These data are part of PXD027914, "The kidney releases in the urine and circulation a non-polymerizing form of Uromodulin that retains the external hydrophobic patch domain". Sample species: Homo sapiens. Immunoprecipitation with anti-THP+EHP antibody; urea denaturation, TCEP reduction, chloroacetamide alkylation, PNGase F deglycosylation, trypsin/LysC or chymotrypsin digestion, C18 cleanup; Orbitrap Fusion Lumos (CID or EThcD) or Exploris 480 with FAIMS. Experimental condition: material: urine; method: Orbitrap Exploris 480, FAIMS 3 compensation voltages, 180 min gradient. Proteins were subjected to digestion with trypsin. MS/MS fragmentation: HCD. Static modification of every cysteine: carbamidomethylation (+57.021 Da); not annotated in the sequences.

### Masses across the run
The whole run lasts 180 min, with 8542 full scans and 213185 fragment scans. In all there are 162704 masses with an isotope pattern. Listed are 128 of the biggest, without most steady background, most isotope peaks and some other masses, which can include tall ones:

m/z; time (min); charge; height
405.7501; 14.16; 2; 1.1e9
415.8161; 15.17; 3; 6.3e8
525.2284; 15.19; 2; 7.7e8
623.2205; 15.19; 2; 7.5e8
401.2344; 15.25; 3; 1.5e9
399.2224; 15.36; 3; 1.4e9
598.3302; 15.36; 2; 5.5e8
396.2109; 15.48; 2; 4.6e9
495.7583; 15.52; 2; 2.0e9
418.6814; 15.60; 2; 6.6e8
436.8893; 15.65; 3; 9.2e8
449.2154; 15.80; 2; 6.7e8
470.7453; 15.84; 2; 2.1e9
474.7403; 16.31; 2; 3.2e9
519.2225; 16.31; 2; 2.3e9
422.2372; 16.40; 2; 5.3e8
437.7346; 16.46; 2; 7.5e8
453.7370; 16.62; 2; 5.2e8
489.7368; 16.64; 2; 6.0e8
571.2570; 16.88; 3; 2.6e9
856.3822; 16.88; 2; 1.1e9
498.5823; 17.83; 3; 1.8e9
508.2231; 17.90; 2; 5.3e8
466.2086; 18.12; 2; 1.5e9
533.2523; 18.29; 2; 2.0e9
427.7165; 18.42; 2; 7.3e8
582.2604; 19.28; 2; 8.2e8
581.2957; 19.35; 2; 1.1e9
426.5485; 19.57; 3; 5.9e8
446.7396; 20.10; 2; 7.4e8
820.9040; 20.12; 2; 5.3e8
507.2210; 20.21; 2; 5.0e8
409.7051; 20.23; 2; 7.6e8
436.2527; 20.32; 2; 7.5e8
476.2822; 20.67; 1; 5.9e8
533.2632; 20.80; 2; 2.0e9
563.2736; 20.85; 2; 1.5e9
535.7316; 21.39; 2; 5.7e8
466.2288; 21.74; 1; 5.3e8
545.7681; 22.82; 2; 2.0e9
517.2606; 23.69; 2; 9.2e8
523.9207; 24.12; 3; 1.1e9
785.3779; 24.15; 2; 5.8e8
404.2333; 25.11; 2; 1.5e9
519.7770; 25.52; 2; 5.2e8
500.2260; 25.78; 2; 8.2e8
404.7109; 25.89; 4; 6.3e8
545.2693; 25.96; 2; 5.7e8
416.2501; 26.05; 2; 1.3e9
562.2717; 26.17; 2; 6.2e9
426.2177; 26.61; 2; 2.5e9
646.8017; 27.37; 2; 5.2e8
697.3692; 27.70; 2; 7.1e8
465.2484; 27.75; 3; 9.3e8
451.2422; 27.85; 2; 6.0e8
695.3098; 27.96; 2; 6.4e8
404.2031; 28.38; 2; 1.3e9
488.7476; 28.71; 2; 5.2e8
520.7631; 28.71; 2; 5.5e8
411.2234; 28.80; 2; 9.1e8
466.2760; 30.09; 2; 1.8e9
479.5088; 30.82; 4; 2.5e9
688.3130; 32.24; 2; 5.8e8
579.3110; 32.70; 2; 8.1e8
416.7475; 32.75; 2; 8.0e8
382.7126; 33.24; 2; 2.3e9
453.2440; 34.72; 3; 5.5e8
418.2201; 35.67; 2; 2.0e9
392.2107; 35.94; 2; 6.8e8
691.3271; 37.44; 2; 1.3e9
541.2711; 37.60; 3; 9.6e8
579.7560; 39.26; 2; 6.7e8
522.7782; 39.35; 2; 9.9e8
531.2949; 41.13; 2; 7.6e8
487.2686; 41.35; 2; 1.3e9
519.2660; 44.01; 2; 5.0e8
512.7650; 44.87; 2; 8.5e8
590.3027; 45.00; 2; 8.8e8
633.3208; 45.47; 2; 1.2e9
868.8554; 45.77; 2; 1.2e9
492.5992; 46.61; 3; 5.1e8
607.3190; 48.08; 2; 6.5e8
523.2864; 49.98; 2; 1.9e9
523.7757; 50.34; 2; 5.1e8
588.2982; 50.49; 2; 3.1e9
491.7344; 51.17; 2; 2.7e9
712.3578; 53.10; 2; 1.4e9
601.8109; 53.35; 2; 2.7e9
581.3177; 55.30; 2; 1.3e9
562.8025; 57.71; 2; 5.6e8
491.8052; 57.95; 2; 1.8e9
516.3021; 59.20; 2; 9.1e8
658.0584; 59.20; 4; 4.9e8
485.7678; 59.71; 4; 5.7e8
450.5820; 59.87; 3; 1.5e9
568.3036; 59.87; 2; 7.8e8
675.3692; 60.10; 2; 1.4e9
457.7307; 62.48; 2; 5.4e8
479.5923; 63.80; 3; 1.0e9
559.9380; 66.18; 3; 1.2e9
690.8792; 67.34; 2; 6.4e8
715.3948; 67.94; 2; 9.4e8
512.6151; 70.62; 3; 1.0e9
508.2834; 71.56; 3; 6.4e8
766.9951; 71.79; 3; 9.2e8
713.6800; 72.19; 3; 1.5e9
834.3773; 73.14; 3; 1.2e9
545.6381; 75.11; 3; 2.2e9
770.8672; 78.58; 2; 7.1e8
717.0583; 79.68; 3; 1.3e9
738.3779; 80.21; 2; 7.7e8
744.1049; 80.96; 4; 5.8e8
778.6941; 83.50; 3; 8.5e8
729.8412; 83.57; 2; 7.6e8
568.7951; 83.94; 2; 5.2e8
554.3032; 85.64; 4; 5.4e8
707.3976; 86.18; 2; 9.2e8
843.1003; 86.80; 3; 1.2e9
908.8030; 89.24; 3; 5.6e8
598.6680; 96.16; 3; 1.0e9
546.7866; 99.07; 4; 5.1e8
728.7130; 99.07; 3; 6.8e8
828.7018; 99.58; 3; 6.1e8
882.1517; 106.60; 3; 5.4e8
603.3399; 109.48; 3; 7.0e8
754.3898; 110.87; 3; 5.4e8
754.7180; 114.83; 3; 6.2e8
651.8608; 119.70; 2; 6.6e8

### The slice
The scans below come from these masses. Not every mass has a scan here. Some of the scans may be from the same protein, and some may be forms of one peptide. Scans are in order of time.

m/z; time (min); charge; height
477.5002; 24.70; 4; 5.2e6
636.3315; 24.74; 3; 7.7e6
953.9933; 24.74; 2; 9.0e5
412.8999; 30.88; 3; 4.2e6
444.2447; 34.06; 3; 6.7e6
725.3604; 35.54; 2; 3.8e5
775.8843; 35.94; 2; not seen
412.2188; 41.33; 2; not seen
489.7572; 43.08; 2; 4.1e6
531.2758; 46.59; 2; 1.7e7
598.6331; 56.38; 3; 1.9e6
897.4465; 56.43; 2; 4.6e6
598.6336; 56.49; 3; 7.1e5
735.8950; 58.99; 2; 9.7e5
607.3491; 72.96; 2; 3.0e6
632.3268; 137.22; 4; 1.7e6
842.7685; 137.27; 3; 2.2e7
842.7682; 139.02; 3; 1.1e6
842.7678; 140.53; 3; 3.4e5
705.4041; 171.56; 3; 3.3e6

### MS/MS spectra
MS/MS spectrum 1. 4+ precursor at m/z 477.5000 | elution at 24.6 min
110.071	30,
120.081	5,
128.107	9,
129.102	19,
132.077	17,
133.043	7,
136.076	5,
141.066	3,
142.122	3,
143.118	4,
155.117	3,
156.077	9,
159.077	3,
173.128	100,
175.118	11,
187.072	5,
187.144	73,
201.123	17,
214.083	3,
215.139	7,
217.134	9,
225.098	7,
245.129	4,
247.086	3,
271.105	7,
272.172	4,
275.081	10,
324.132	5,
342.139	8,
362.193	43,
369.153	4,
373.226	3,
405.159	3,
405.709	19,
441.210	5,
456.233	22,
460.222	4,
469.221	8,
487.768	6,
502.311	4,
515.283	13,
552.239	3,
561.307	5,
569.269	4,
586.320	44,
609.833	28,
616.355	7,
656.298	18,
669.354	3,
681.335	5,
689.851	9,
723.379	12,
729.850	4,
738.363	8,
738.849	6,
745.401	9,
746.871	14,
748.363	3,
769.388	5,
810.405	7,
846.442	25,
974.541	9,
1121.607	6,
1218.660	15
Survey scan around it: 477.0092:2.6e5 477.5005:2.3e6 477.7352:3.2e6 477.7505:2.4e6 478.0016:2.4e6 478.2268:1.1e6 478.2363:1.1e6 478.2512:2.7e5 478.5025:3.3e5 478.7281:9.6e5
Annotation: 175.118 -> y1, 502.311 -> y4, 616.355 -> y5, 745.401 -> y6, 846.442 -> y7, 974.541 -> y8, 487.768 -> y8++, 1121.607 -> y9, 561.307 -> y9++, 1218.660 -> y10, 609.833 -> y10++, 689.851 -> y11++, 746.871 -> y12++, 201.123 -> b2, 738.849 -> b13++, 681.335 -> y11-NH3++, 738.363 -> y12-NH3++, 729.850 -> b13-H2O++, 173.128 -> a2, 373.226 -> internal PFK, 405.159 -> internal CPF, 120.081 -> imm. F, 133.043 -> imm. C(cam)
Peptide: TVTINCPFKTENAQKR, probability 0.99

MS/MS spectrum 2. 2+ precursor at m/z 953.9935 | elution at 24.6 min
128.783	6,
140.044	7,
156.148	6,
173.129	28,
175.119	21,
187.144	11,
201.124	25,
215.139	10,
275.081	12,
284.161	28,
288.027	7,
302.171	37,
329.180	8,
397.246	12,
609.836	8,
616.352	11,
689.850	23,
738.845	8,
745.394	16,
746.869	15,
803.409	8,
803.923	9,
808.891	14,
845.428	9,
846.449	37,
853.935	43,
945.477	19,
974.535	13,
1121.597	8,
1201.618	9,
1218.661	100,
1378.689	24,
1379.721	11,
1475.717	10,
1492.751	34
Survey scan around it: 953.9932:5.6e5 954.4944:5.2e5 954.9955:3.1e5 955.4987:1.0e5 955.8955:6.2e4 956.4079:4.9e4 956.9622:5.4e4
The same neutral mass as scan 1, in a different charge state and at about the same time. The peaks in common include scan 1's y6, y7, y8, y9, y10, y10++, y11++ and y12++.
Annotation: 175.119 -> y1, 616.352 -> y5, 745.394 -> y6, 846.449 -> y7, 974.535 -> y8, 1121.597 -> y9, 1218.661 -> y10, 609.836 -> y10++, 1378.689 -> y11, 689.850 -> y11++, 1492.751 -> y12, 746.869 -> y12++, 803.409 -> y13++, 853.935 -> y14++, 201.124 -> b2, 302.171 -> b3, 1201.618 -> y10-NH3, 1475.717 -> y12-NH3, 845.428 -> y14-NH3++, 284.161 -> b3-H2O, 397.246 -> b4-H2O, 173.129 -> a2, 945.477 -> precursor-NH3++, 187.144 -> internal TI-CO, 215.139 -> internal TI, 275.081 -> internal NC, 329.180 -> internal TIN
Peptide: TVTINCPFKTENAQKR, probability 0.99

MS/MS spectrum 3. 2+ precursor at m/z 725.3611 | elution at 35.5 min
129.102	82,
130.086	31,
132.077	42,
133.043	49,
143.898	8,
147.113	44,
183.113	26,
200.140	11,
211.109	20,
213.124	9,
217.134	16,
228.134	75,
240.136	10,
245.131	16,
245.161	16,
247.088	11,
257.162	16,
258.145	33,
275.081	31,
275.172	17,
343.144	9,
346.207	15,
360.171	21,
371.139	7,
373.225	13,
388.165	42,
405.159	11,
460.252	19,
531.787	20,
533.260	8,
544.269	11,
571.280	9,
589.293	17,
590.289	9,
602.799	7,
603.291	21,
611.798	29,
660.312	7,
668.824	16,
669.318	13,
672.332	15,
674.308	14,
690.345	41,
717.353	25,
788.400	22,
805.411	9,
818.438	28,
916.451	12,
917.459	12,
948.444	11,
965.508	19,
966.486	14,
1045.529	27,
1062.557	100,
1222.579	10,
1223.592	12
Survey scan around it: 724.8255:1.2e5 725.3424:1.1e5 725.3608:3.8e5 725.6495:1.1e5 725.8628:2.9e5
Annotation: 147.113 -> y1, 275.172 -> y2, 346.207 -> y3, 460.252 -> y4, 589.293 -> y5, 690.345 -> y6, 818.438 -> y7, 965.508 -> y8, 1062.557 -> y9, 531.787 -> y9++, 1222.579 -> y10, 611.798 -> y10++, 668.824 -> y11++, 228.134 -> b2, 388.165 -> b3, 129.102 -> y1-H2O, 130.086 -> y1-NH3, 257.162 -> y2-H2O, 258.145 -> y2-NH3, 571.280 -> y5-H2O, 672.332 -> y6-H2O, 1045.529 -> y9-NH3, 602.799 -> y10-H2O++, 603.291 -> y10-NH3++, 660.312 -> y11-NH3++, 211.109 -> b2-NH3, 371.139 -> b3-NH3, 200.140 -> a2, 360.171 -> a3, 217.134 -> internal PF-CO, 245.131 -> internal PF, 247.088 -> internal NC-CO, 275.081 -> internal NC, 373.225 -> internal PFK, 405.159 -> internal CPF, 717.353 -> internal PFKTEN, 133.043 -> imm. C(cam), 1223.592 -> y10 13C
Peptide: INCPFKTENAQK, probability 0.99

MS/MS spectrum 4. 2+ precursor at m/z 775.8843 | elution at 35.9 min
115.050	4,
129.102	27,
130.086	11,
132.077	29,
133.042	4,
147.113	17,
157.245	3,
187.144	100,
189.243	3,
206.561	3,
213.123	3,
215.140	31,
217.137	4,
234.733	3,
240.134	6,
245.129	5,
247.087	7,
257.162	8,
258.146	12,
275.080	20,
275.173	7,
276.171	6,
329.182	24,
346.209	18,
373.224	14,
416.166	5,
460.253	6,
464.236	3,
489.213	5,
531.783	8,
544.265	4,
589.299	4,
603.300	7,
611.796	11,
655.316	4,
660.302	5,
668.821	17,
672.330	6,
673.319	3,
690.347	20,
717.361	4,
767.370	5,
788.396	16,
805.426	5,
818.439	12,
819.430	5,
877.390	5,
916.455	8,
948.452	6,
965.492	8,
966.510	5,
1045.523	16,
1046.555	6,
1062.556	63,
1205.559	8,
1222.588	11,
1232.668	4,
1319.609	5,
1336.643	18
Against scan 3, this peptide measures about 101.05 Da heavier. Recurring here: scan 3's y6, y7, y8, y9, y9++, y10, y10++ and y11++. Shifted by that mass: that scan's b2 to 329.182 (b3 here), b3 to 489.213 (b4 here).
Annotation: 147.113 -> y1, 275.173 -> y2, 346.209 -> y3, 460.253 -> y4, 589.299 -> y5, 690.347 -> y6, 818.439 -> y7, 965.492 -> y8, 1062.556 -> y9, 531.783 -> y9++, 1222.588 -> y10, 611.796 -> y10++, 1336.643 -> y11, 668.821 -> y11++, 215.140 -> b2, 329.182 -> b3, 489.213 -> b4, 1205.559 -> b10, 129.102 -> y1-H2O, 130.086 -> y1-NH3, 257.162 -> y2-H2O, 258.146 -> y2-NH3, 672.330 -> y6-H2O, 673.319 -> y6-NH3, 1045.523 -> y9-NH3, 1319.609 -> y11-NH3, 660.302 -> y11-NH3++, 187.144 -> a2, 767.370 -> precursor-NH3++, 245.129 -> internal PF, 247.087 -> internal NC-CO, 275.080 -> internal NC, 276.171 -> internal FK, 373.224 -> internal PFK, 717.361 -> internal PFKTEN, 133.042 -> imm. C(cam)
Peptide: TINCPFKTENAQK, probability 0.99

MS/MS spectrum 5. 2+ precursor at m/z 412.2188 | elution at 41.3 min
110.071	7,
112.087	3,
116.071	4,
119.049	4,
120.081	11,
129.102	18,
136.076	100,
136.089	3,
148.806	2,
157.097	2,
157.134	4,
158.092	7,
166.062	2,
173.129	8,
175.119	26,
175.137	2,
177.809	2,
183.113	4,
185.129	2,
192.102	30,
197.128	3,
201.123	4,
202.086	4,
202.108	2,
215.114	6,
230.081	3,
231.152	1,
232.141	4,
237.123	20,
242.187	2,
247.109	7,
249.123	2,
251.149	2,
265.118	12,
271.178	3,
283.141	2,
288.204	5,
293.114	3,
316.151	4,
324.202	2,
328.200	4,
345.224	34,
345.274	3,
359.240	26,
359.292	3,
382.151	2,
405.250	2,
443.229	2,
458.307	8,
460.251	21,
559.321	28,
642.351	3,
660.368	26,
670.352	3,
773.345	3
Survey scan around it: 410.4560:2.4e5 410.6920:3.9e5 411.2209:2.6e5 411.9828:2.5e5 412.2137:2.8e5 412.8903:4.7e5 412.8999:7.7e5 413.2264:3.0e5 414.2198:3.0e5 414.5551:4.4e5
Annotation: 175.119 -> y1, 232.141 -> y2, 345.224 -> y3, 460.251 -> y4, 559.321 -> y5, 660.368 -> y6, 265.118 -> b2, 158.092 -> y1-NH3, 215.114 -> y2-NH3, 328.200 -> y3-NH3, 443.229 -> y4-NH3, 642.351 -> y6-H2O, 247.109 -> b2-H2O, 237.123 -> a2, 173.129 -> internal TV-CO, 183.113 -> internal TV-H2O, 201.123 -> internal TV, 316.151 -> internal TVD, 112.087 -> imm. R-NH3, 136.076 -> imm. Y
Peptide: YTVDLGR, probability 0.99

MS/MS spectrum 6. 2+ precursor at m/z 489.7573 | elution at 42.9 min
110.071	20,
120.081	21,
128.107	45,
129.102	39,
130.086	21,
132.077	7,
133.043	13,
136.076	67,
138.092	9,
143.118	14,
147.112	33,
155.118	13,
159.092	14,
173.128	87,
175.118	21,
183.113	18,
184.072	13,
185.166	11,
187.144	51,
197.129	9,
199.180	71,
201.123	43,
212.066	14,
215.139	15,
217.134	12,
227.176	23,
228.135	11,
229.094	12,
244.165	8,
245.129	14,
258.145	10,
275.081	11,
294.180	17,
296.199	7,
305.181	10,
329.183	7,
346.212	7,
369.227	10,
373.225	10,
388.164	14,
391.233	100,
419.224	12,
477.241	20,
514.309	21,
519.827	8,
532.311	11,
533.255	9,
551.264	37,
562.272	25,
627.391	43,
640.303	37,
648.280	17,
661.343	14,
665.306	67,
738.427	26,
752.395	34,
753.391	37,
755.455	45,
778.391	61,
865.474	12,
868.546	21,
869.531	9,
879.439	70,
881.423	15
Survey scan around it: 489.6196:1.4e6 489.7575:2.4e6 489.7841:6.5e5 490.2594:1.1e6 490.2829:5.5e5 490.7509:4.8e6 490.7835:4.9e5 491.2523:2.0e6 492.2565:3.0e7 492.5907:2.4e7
Annotation: 147.112 -> y1, 294.180 -> y2, 391.233 -> y3, 551.264 -> y4, 665.306 -> y5, 778.391 -> y6, 879.439 -> y7, 201.123 -> b2, 129.102 -> y1-H2O, 130.086 -> y1-NH3, 373.225 -> y3-H2O, 533.255 -> y4-H2O, 648.280 -> y5-NH3, 183.113 -> b2-H2O, 296.199 -> b3-H2O, 173.128 -> a2, 329.183 -> internal TIN, 388.164 -> internal INC, 120.081 -> imm. F, 133.043 -> imm. C(cam)
Peptide: VTINCPFK, probability 0.99

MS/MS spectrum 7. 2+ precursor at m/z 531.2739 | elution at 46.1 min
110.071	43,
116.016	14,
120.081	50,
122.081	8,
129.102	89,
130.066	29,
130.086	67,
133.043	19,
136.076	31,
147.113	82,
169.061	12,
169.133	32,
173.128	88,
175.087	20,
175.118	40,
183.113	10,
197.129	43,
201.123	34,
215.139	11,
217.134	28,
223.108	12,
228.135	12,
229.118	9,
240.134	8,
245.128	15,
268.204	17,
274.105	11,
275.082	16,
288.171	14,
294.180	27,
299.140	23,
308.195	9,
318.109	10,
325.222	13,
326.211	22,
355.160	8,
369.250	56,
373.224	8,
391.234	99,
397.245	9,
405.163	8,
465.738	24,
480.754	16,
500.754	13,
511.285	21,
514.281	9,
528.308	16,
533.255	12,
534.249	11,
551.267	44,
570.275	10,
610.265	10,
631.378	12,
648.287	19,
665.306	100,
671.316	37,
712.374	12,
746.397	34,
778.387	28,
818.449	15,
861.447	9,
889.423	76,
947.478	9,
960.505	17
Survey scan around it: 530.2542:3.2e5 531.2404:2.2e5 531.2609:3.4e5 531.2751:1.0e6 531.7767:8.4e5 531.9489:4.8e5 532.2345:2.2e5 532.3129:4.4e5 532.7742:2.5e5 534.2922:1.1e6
Compared with scan 6, the neutral mass is about 83.03 Da heavier. Recurring here: that scan's y1, y2, y3, y4, y5 and y6.
Annotation: 147.113 -> y1, 294.180 -> y2, 391.234 -> y3, 551.267 -> y4, 665.306 -> y5, 778.387 -> y6, 960.505 -> y8, 480.754 -> y8++, 201.123 -> b2, 397.245 -> b4, 511.285 -> b5, 671.316 -> b6, 129.102 -> y1-H2O, 130.086 -> y1-NH3, 373.224 -> y3-H2O, 533.255 -> y4-H2O, 648.287 -> y5-NH3, 183.113 -> b2-H2O, 173.128 -> a2, 369.250 -> a4, 169.133 -> internal T[-18.0106]I-CO, 197.129 -> internal T[-18.0106]I, 217.134 -> internal PF-CO, 228.135 -> internal IN, 245.128 -> internal PF, 275.082 -> internal NC, 120.081 -> imm. F, 133.043 -> imm. C(cam)
Peptide: TVT[-18.0106]INCPFK, probability 0.85

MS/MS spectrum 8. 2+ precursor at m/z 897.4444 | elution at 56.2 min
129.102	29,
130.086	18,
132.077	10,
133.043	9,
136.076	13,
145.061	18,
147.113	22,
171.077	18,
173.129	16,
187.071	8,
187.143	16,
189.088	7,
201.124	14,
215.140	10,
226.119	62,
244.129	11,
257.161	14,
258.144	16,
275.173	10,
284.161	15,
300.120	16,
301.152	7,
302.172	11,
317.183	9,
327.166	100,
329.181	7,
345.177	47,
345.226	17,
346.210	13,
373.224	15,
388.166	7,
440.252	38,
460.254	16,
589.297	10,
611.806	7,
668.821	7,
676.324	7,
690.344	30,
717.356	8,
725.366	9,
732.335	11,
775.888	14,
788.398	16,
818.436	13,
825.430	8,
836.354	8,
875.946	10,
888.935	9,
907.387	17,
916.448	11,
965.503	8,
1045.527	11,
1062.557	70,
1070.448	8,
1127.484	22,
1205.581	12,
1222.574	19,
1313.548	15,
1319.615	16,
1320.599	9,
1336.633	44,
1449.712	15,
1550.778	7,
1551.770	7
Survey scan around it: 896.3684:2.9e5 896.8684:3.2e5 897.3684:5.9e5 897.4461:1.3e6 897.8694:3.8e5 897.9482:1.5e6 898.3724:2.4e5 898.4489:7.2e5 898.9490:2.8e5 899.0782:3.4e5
Against scan 4, this peptide measures about 243.12 Da heavier. Shared peaks include scan 4's y6, y7, y8, y9, y10, y10++, y11 and y11++. Shifted by that mass: that scan's b4 to 732.335 (b6 here).
Annotation: 147.113 -> y1, 275.173 -> y2, 346.210 -> y3, 460.254 -> y4, 589.297 -> y5, 690.344 -> y6, 818.436 -> y7, 965.503 -> y8, 1062.557 -> y9, 1222.574 -> y10, 611.806 -> y10++, 1336.633 -> y11, 668.821 -> y11++, 1449.712 -> y12, 725.366 -> y12++, 1550.778 -> y13, 775.888 -> y13++, 825.430 -> y14++, 145.061 -> b1, 244.129 -> b2, 345.177 -> b3, 732.335 -> b6, 1205.581 -> b10, 129.102 -> y1-H2O, 130.086 -> y1-NH3, 257.161 -> y2-H2O, 258.144 -> y2-NH3, 329.181 -> y3-NH3, 1045.527 -> y9-NH3, 1319.615 -> y11-NH3, 226.119 -> b2-H2O, 327.166 -> b3-H2O, 440.252 -> b4-H2O, 317.183 -> a3, 888.935 -> precursor-NH3++, 173.129 -> internal VT-CO, 187.143 -> internal TI-CO, 201.124 -> internal VT, 215.140 -> internal TI, 373.224 -> internal PFK, 388.166 -> internal INC, 717.356 -> internal PFKTEN, 133.043 -> imm. C(cam), 1551.770 -> y13 13C
Peptide: [+43.0058]-TVTINCPFKTENAQK, probability 0.90

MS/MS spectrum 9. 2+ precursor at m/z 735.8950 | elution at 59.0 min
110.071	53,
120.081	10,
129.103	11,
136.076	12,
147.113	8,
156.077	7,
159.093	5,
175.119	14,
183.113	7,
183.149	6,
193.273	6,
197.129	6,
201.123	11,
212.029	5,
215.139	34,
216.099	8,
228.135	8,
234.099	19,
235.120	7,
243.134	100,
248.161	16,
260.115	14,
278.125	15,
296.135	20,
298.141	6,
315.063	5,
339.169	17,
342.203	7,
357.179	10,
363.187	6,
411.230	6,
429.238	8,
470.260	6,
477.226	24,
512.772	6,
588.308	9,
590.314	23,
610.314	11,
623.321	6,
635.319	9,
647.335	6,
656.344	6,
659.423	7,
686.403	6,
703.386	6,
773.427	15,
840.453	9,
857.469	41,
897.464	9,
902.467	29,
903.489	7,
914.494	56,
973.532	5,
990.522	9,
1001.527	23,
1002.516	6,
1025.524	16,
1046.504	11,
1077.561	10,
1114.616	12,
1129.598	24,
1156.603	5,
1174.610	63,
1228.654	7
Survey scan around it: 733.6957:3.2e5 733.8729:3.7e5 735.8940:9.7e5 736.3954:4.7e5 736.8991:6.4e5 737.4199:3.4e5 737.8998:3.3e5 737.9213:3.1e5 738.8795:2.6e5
Annotation: 147.113 -> y1, 248.161 -> y2, 363.187 -> y3, 477.226 -> y4, 590.314 -> y5, 857.469 -> y8, 914.494 -> y9, 1129.598 -> y11, 1228.654 -> y12, 243.134 -> b2, 342.203 -> b3, 429.238 -> b4, 129.103 -> y1-H2O, 840.453 -> y8-NH3, 897.464 -> y9-NH3, 1025.524 -> y10-NH3, 512.772 -> y10-H2O++, 411.230 -> b4-H2O, 215.139 -> a2, 216.099 -> internal SQ, 228.135 -> internal LN
Peptide: LEVSQGPGLLNDTK, probability 0.99

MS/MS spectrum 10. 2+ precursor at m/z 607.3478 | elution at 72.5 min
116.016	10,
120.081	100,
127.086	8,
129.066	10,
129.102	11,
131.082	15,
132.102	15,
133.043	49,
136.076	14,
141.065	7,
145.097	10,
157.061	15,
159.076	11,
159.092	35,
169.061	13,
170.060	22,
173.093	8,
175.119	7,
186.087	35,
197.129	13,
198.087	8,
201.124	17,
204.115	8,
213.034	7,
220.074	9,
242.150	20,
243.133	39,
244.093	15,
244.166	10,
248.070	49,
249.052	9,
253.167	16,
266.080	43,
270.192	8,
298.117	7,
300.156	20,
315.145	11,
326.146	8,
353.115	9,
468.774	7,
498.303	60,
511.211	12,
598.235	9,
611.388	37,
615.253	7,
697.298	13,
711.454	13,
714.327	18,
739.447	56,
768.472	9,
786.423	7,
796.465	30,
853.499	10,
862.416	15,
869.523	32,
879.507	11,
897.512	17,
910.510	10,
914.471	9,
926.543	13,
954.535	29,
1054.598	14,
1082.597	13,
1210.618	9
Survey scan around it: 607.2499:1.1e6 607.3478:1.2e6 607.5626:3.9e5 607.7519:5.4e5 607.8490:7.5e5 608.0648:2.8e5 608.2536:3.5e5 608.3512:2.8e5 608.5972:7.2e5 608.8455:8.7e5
Annotation: 132.102 -> y1, 270.192 -> b2, 498.303 -> b4, 611.388 -> b5, 739.447 -> b6, 796.465 -> b7, 897.512 -> b8, 954.535 -> b9, 1082.597 -> b10, 242.150 -> y2-H2O, 243.133 -> y2-NH3, 300.156 -> y3-NH3, 253.167 -> b2-NH3, 879.507 -> b8-H2O, 711.454 -> a6, 768.472 -> a7, 869.523 -> a8, 926.543 -> a9, 1054.598 -> a10
Peptide: IRLDIQGTGQL, probability 0.99

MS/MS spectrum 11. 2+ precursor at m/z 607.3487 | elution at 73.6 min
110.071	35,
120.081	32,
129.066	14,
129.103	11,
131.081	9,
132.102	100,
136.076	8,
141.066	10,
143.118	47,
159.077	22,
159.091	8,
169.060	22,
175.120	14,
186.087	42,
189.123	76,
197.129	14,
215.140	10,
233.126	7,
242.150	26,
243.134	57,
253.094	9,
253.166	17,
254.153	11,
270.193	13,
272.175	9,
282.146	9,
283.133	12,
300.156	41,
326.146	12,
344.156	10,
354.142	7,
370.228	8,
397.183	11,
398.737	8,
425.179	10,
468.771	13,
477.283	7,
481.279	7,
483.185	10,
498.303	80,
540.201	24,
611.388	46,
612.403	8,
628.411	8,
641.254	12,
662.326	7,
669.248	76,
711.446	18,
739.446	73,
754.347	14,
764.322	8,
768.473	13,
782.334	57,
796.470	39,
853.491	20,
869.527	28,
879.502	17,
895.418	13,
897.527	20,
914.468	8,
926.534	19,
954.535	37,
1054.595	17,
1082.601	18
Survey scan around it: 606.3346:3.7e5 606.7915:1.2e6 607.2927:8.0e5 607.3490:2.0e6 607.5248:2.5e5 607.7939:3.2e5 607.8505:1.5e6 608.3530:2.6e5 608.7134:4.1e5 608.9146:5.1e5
The same precursor as scan 10. The peaks in common include that scan's b4, b5, b6, b7, b8, b9, b10 and y1.
Annotation: 132.102 -> y1, 270.193 -> b2, 498.303 -> b4, 611.388 -> b5, 739.446 -> b6, 370.228 -> b6++, 796.470 -> b7, 398.737 -> b7++, 897.527 -> b8, 954.535 -> b9, 1082.601 -> b10, 242.150 -> y2-H2O, 243.134 -> y2-NH3, 300.156 -> y3-NH3, 253.166 -> b2-NH3, 481.279 -> b4-NH3, 879.502 -> b8-H2O, 468.771 -> b9-H2O++, 768.473 -> a7, 869.527 -> a8, 1054.595 -> a10, 131.081 -> internal GT-CO, 141.066 -> internal GT-H2O, 159.077 -> internal GT, 186.087 -> internal QG, 344.156 -> internal QGTG
Peptide: IRLDIQGTGQL, probability 0.99

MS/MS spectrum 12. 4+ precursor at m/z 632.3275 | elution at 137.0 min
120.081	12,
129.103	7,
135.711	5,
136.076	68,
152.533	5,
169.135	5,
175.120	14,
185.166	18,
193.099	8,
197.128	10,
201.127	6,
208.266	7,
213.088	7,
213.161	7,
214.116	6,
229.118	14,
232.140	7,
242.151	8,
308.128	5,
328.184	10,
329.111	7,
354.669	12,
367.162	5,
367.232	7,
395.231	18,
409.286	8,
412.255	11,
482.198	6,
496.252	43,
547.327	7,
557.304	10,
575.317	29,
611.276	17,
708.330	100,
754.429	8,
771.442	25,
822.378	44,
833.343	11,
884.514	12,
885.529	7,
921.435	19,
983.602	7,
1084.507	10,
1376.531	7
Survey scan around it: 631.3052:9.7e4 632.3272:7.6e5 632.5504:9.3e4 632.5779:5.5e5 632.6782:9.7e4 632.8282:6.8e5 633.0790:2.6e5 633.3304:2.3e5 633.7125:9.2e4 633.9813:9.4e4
Annotation: 175.120 -> y1, 232.140 -> y2, 496.252 -> y4, 611.276 -> y5, 708.330 -> y6, 354.669 -> y6++, 822.378 -> y7, 921.435 -> y8, 1084.507 -> y9, 242.151 -> b2, 412.255 -> b4, 575.317 -> b5, 771.442 -> b7, 884.514 -> b8, 983.602 -> b9, 395.231 -> b4-NH3, 557.304 -> b5-H2O, 547.327 -> a5, 169.135 -> internal PV-CO, 185.166 -> internal VL-CO, 197.128 -> internal PV, 213.088 -> internal PN[+0.9840], 213.161 -> internal VL, 229.118 -> internal ID, 328.184 -> internal VID, 136.076 -> imm. Y
Peptide: QIGLYPVLVIDSSGYVNPN[+0.9840]YTGR, probability 0.99

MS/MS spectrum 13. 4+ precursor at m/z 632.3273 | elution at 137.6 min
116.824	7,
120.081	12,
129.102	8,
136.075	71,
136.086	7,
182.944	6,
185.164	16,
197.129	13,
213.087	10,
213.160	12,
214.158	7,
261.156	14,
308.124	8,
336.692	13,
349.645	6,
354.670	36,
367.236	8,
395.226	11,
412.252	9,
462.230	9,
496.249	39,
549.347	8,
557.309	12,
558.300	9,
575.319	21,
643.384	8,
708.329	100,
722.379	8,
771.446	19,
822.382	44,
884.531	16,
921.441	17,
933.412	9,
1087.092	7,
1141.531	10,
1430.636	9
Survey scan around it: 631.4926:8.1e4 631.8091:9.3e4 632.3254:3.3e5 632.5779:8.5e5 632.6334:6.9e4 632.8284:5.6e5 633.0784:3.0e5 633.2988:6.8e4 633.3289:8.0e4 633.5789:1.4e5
Same precursor as scan 12. Shared peaks include that scan's b5, b7, b8, y4, y6, y6++, y7 and y8.
Annotation: 496.249 -> y4, 708.329 -> y6, 354.670 -> y6++, 822.382 -> y7, 921.441 -> y8, 1141.531 -> y10, 1430.636 -> y13, 412.252 -> b4, 575.319 -> b5, 771.446 -> b7, 884.531 -> b8, 395.226 -> b4-NH3, 557.309 -> b5-H2O, 558.300 -> b5-NH3, 214.158 -> a2, 185.164 -> internal VL-CO, 197.129 -> internal PV, 213.087 -> internal PN[+0.9840], 213.160 -> internal VL, 308.124 -> internal SGY, 136.075 -> imm. Y
Peptide: QIGLYPVLVIDSSGYVNPN[+0.9840]YTGR, probability 0.90

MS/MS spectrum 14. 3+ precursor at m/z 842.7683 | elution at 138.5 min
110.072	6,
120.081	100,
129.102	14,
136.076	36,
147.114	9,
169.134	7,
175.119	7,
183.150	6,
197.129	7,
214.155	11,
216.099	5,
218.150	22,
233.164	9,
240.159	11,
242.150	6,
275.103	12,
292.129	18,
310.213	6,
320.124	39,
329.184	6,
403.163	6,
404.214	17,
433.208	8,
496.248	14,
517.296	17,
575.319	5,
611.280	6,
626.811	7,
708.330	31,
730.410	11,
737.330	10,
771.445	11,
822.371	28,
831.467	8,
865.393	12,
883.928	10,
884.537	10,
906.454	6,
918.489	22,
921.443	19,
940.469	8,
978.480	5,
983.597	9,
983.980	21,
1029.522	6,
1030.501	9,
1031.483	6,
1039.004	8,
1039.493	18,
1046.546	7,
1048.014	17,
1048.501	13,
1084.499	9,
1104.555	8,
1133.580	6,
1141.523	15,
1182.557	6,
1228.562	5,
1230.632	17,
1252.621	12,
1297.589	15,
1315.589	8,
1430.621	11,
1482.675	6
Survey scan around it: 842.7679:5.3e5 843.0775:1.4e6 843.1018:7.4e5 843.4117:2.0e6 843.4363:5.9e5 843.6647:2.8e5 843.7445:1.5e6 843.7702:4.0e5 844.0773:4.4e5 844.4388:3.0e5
The same neutral mass as scan 12, in a different charge state. Recurring here: scan 12's b9, y1, y4, y5, y6, y7, y8 and y9.
Annotation: 175.119 -> y1, 496.248 -> y4, 611.280 -> y5, 708.330 -> y6, 822.371 -> y7, 921.443 -> y8, 1084.499 -> y9, 1141.523 -> y10, 1228.562 -> y11, 1315.589 -> y12, 1430.621 -> y13, 242.150 -> b2, 575.319 -> b5, 771.445 -> b7, 884.537 -> b8, 983.597 -> b9, 1297.589 -> y12-H2O, 214.155 -> a2, 310.213 -> internal PVL, 136.076 -> imm. Y
Peptide: QIGLYPVLVIDSSGYVNPN[+0.9840]YTGR, probability 0.98

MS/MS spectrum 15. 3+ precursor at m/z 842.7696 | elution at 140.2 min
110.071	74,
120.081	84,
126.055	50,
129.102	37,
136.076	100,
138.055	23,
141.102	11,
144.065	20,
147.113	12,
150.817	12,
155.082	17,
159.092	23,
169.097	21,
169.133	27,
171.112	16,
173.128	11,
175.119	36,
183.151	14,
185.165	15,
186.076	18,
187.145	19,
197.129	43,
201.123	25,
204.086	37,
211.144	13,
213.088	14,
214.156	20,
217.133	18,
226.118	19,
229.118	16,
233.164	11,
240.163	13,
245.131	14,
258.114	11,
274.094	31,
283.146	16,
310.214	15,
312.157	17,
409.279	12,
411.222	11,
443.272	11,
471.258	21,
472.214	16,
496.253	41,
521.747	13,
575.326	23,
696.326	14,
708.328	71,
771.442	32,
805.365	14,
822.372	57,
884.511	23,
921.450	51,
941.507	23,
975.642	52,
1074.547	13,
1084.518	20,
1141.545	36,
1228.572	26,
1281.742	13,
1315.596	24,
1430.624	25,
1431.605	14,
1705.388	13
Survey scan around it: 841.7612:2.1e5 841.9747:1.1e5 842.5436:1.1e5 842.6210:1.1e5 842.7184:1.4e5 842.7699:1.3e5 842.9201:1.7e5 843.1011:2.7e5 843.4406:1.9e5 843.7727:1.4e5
Same precursor as scan 14, but 2 min later. Shared peaks include scan 14's y6, y7, y8, y9, y10, y11, y12 and y13.
Annotation: 175.119 -> y1, 496.253 -> y4, 708.328 -> y6, 822.372 -> y7, 921.450 -> y8, 1084.518 -> y9, 1141.545 -> y10, 1228.572 -> y11, 1315.596 -> y12, 1430.624 -> y13, 575.326 -> b5, 771.442 -> b7, 884.511 -> b8, 214.156 -> a2, 310.214 -> internal PVL, 409.279 -> internal PVLV, 136.076 -> imm. Y
Peptide: QIGLYPVLVIDSSGYVNPN[+0.9840]YTGR, probability 0.98

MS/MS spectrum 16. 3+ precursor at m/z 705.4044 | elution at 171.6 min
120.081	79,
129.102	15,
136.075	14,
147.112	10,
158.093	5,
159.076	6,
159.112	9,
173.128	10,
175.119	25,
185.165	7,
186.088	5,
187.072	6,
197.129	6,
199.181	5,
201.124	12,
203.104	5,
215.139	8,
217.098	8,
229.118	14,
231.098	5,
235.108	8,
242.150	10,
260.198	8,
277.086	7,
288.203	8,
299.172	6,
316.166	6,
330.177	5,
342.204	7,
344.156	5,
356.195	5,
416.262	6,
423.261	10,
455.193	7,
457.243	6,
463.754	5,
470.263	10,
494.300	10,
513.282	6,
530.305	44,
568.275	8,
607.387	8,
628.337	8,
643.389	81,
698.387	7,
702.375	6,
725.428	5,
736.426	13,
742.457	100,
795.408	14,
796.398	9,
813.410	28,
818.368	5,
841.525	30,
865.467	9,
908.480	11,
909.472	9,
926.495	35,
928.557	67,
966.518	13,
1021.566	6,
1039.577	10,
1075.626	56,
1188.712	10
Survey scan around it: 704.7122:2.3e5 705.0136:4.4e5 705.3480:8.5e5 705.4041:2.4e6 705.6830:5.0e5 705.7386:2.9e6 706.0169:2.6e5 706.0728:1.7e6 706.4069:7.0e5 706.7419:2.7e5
Annotation: 175.119 -> y1, 288.203 -> y2, 416.262 -> y3, 530.305 -> y4, 643.389 -> y5, 742.457 -> y6, 841.525 -> y7, 928.557 -> y8, 1075.626 -> y9, 1188.712 -> y10, 229.118 -> b2, 342.204 -> b3, 470.263 -> b4, 813.410 -> b8, 926.495 -> b9, 1039.577 -> b10, 158.093 -> y1-NH3, 513.282 -> y4-NH3, 725.428 -> y6-NH3, 908.480 -> b9-H2O, 909.472 -> b9-NH3, 1021.566 -> b10-H2O, 201.124 -> a2, 159.076 -> internal GT, 186.088 -> internal QG, 217.098 -> internal FS-H2O, 235.108 -> internal FS, 242.150 -> internal IQ, 299.172 -> internal IQG, 344.156 -> internal QGTG, 356.195 -> internal INQ, 120.081 -> imm. F
Peptide: LDIQGTGQLLFSVVINQLR, probability 0.99

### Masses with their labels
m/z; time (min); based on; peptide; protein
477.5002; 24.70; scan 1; TVTINCPFKTENAQKR; PIGR
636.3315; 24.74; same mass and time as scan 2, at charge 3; TVTINCPFKTENAQKR; PIGR
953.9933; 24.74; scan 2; TVTINCPFKTENAQKR; PIGR
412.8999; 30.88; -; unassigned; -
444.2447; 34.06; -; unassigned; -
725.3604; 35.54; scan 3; INCPFKTENAQK; PIGR
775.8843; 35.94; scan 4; TINCPFKTENAQK; PIGR
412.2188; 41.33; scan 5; YTVDLGR; PIGR
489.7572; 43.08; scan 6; VTINCPFK; PIGR
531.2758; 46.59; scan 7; TVT[-18.0106]INCPFK; PIGR
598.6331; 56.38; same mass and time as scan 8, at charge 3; [+43.0058]-TVTINCPFKTENAQK; PIGR
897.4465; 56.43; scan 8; [+43.0058]-TVTINCPFKTENAQK; PIGR
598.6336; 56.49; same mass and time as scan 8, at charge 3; [+43.0058]-TVTINCPFKTENAQK; PIGR
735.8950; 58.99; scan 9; LEVSQGPGLLNDTK; PIGR
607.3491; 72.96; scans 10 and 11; IRLDIQGTGQL; PIGR
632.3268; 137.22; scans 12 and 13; QIGLYPVLVIDSSGYVNPN[+0.9840]YTGR; PIGR
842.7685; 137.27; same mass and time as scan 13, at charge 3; QIGLYPVLVIDSSGYVNPN[+0.9840]YTGR; PIGR
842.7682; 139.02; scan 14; QIGLYPVLVIDSSGYVNPN[+0.9840]YTGR; PIGR
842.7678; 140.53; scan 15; QIGLYPVLVIDSSGYVNPN[+0.9840]YTGR; PIGR
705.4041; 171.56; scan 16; LDIQGTGQLLFSVVINQLR; PIGR

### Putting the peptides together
- Scans 1, 2, 3, 4, 5, 6, 7, 8, 9, 10, 11, 12, 13, 14, 15 and 16: 11 peptides of Polymeric immunoglobulin receptor (PIGR, P01833). These scans cover residues 125-138, 140-162 and 168-211 of its 764 residues.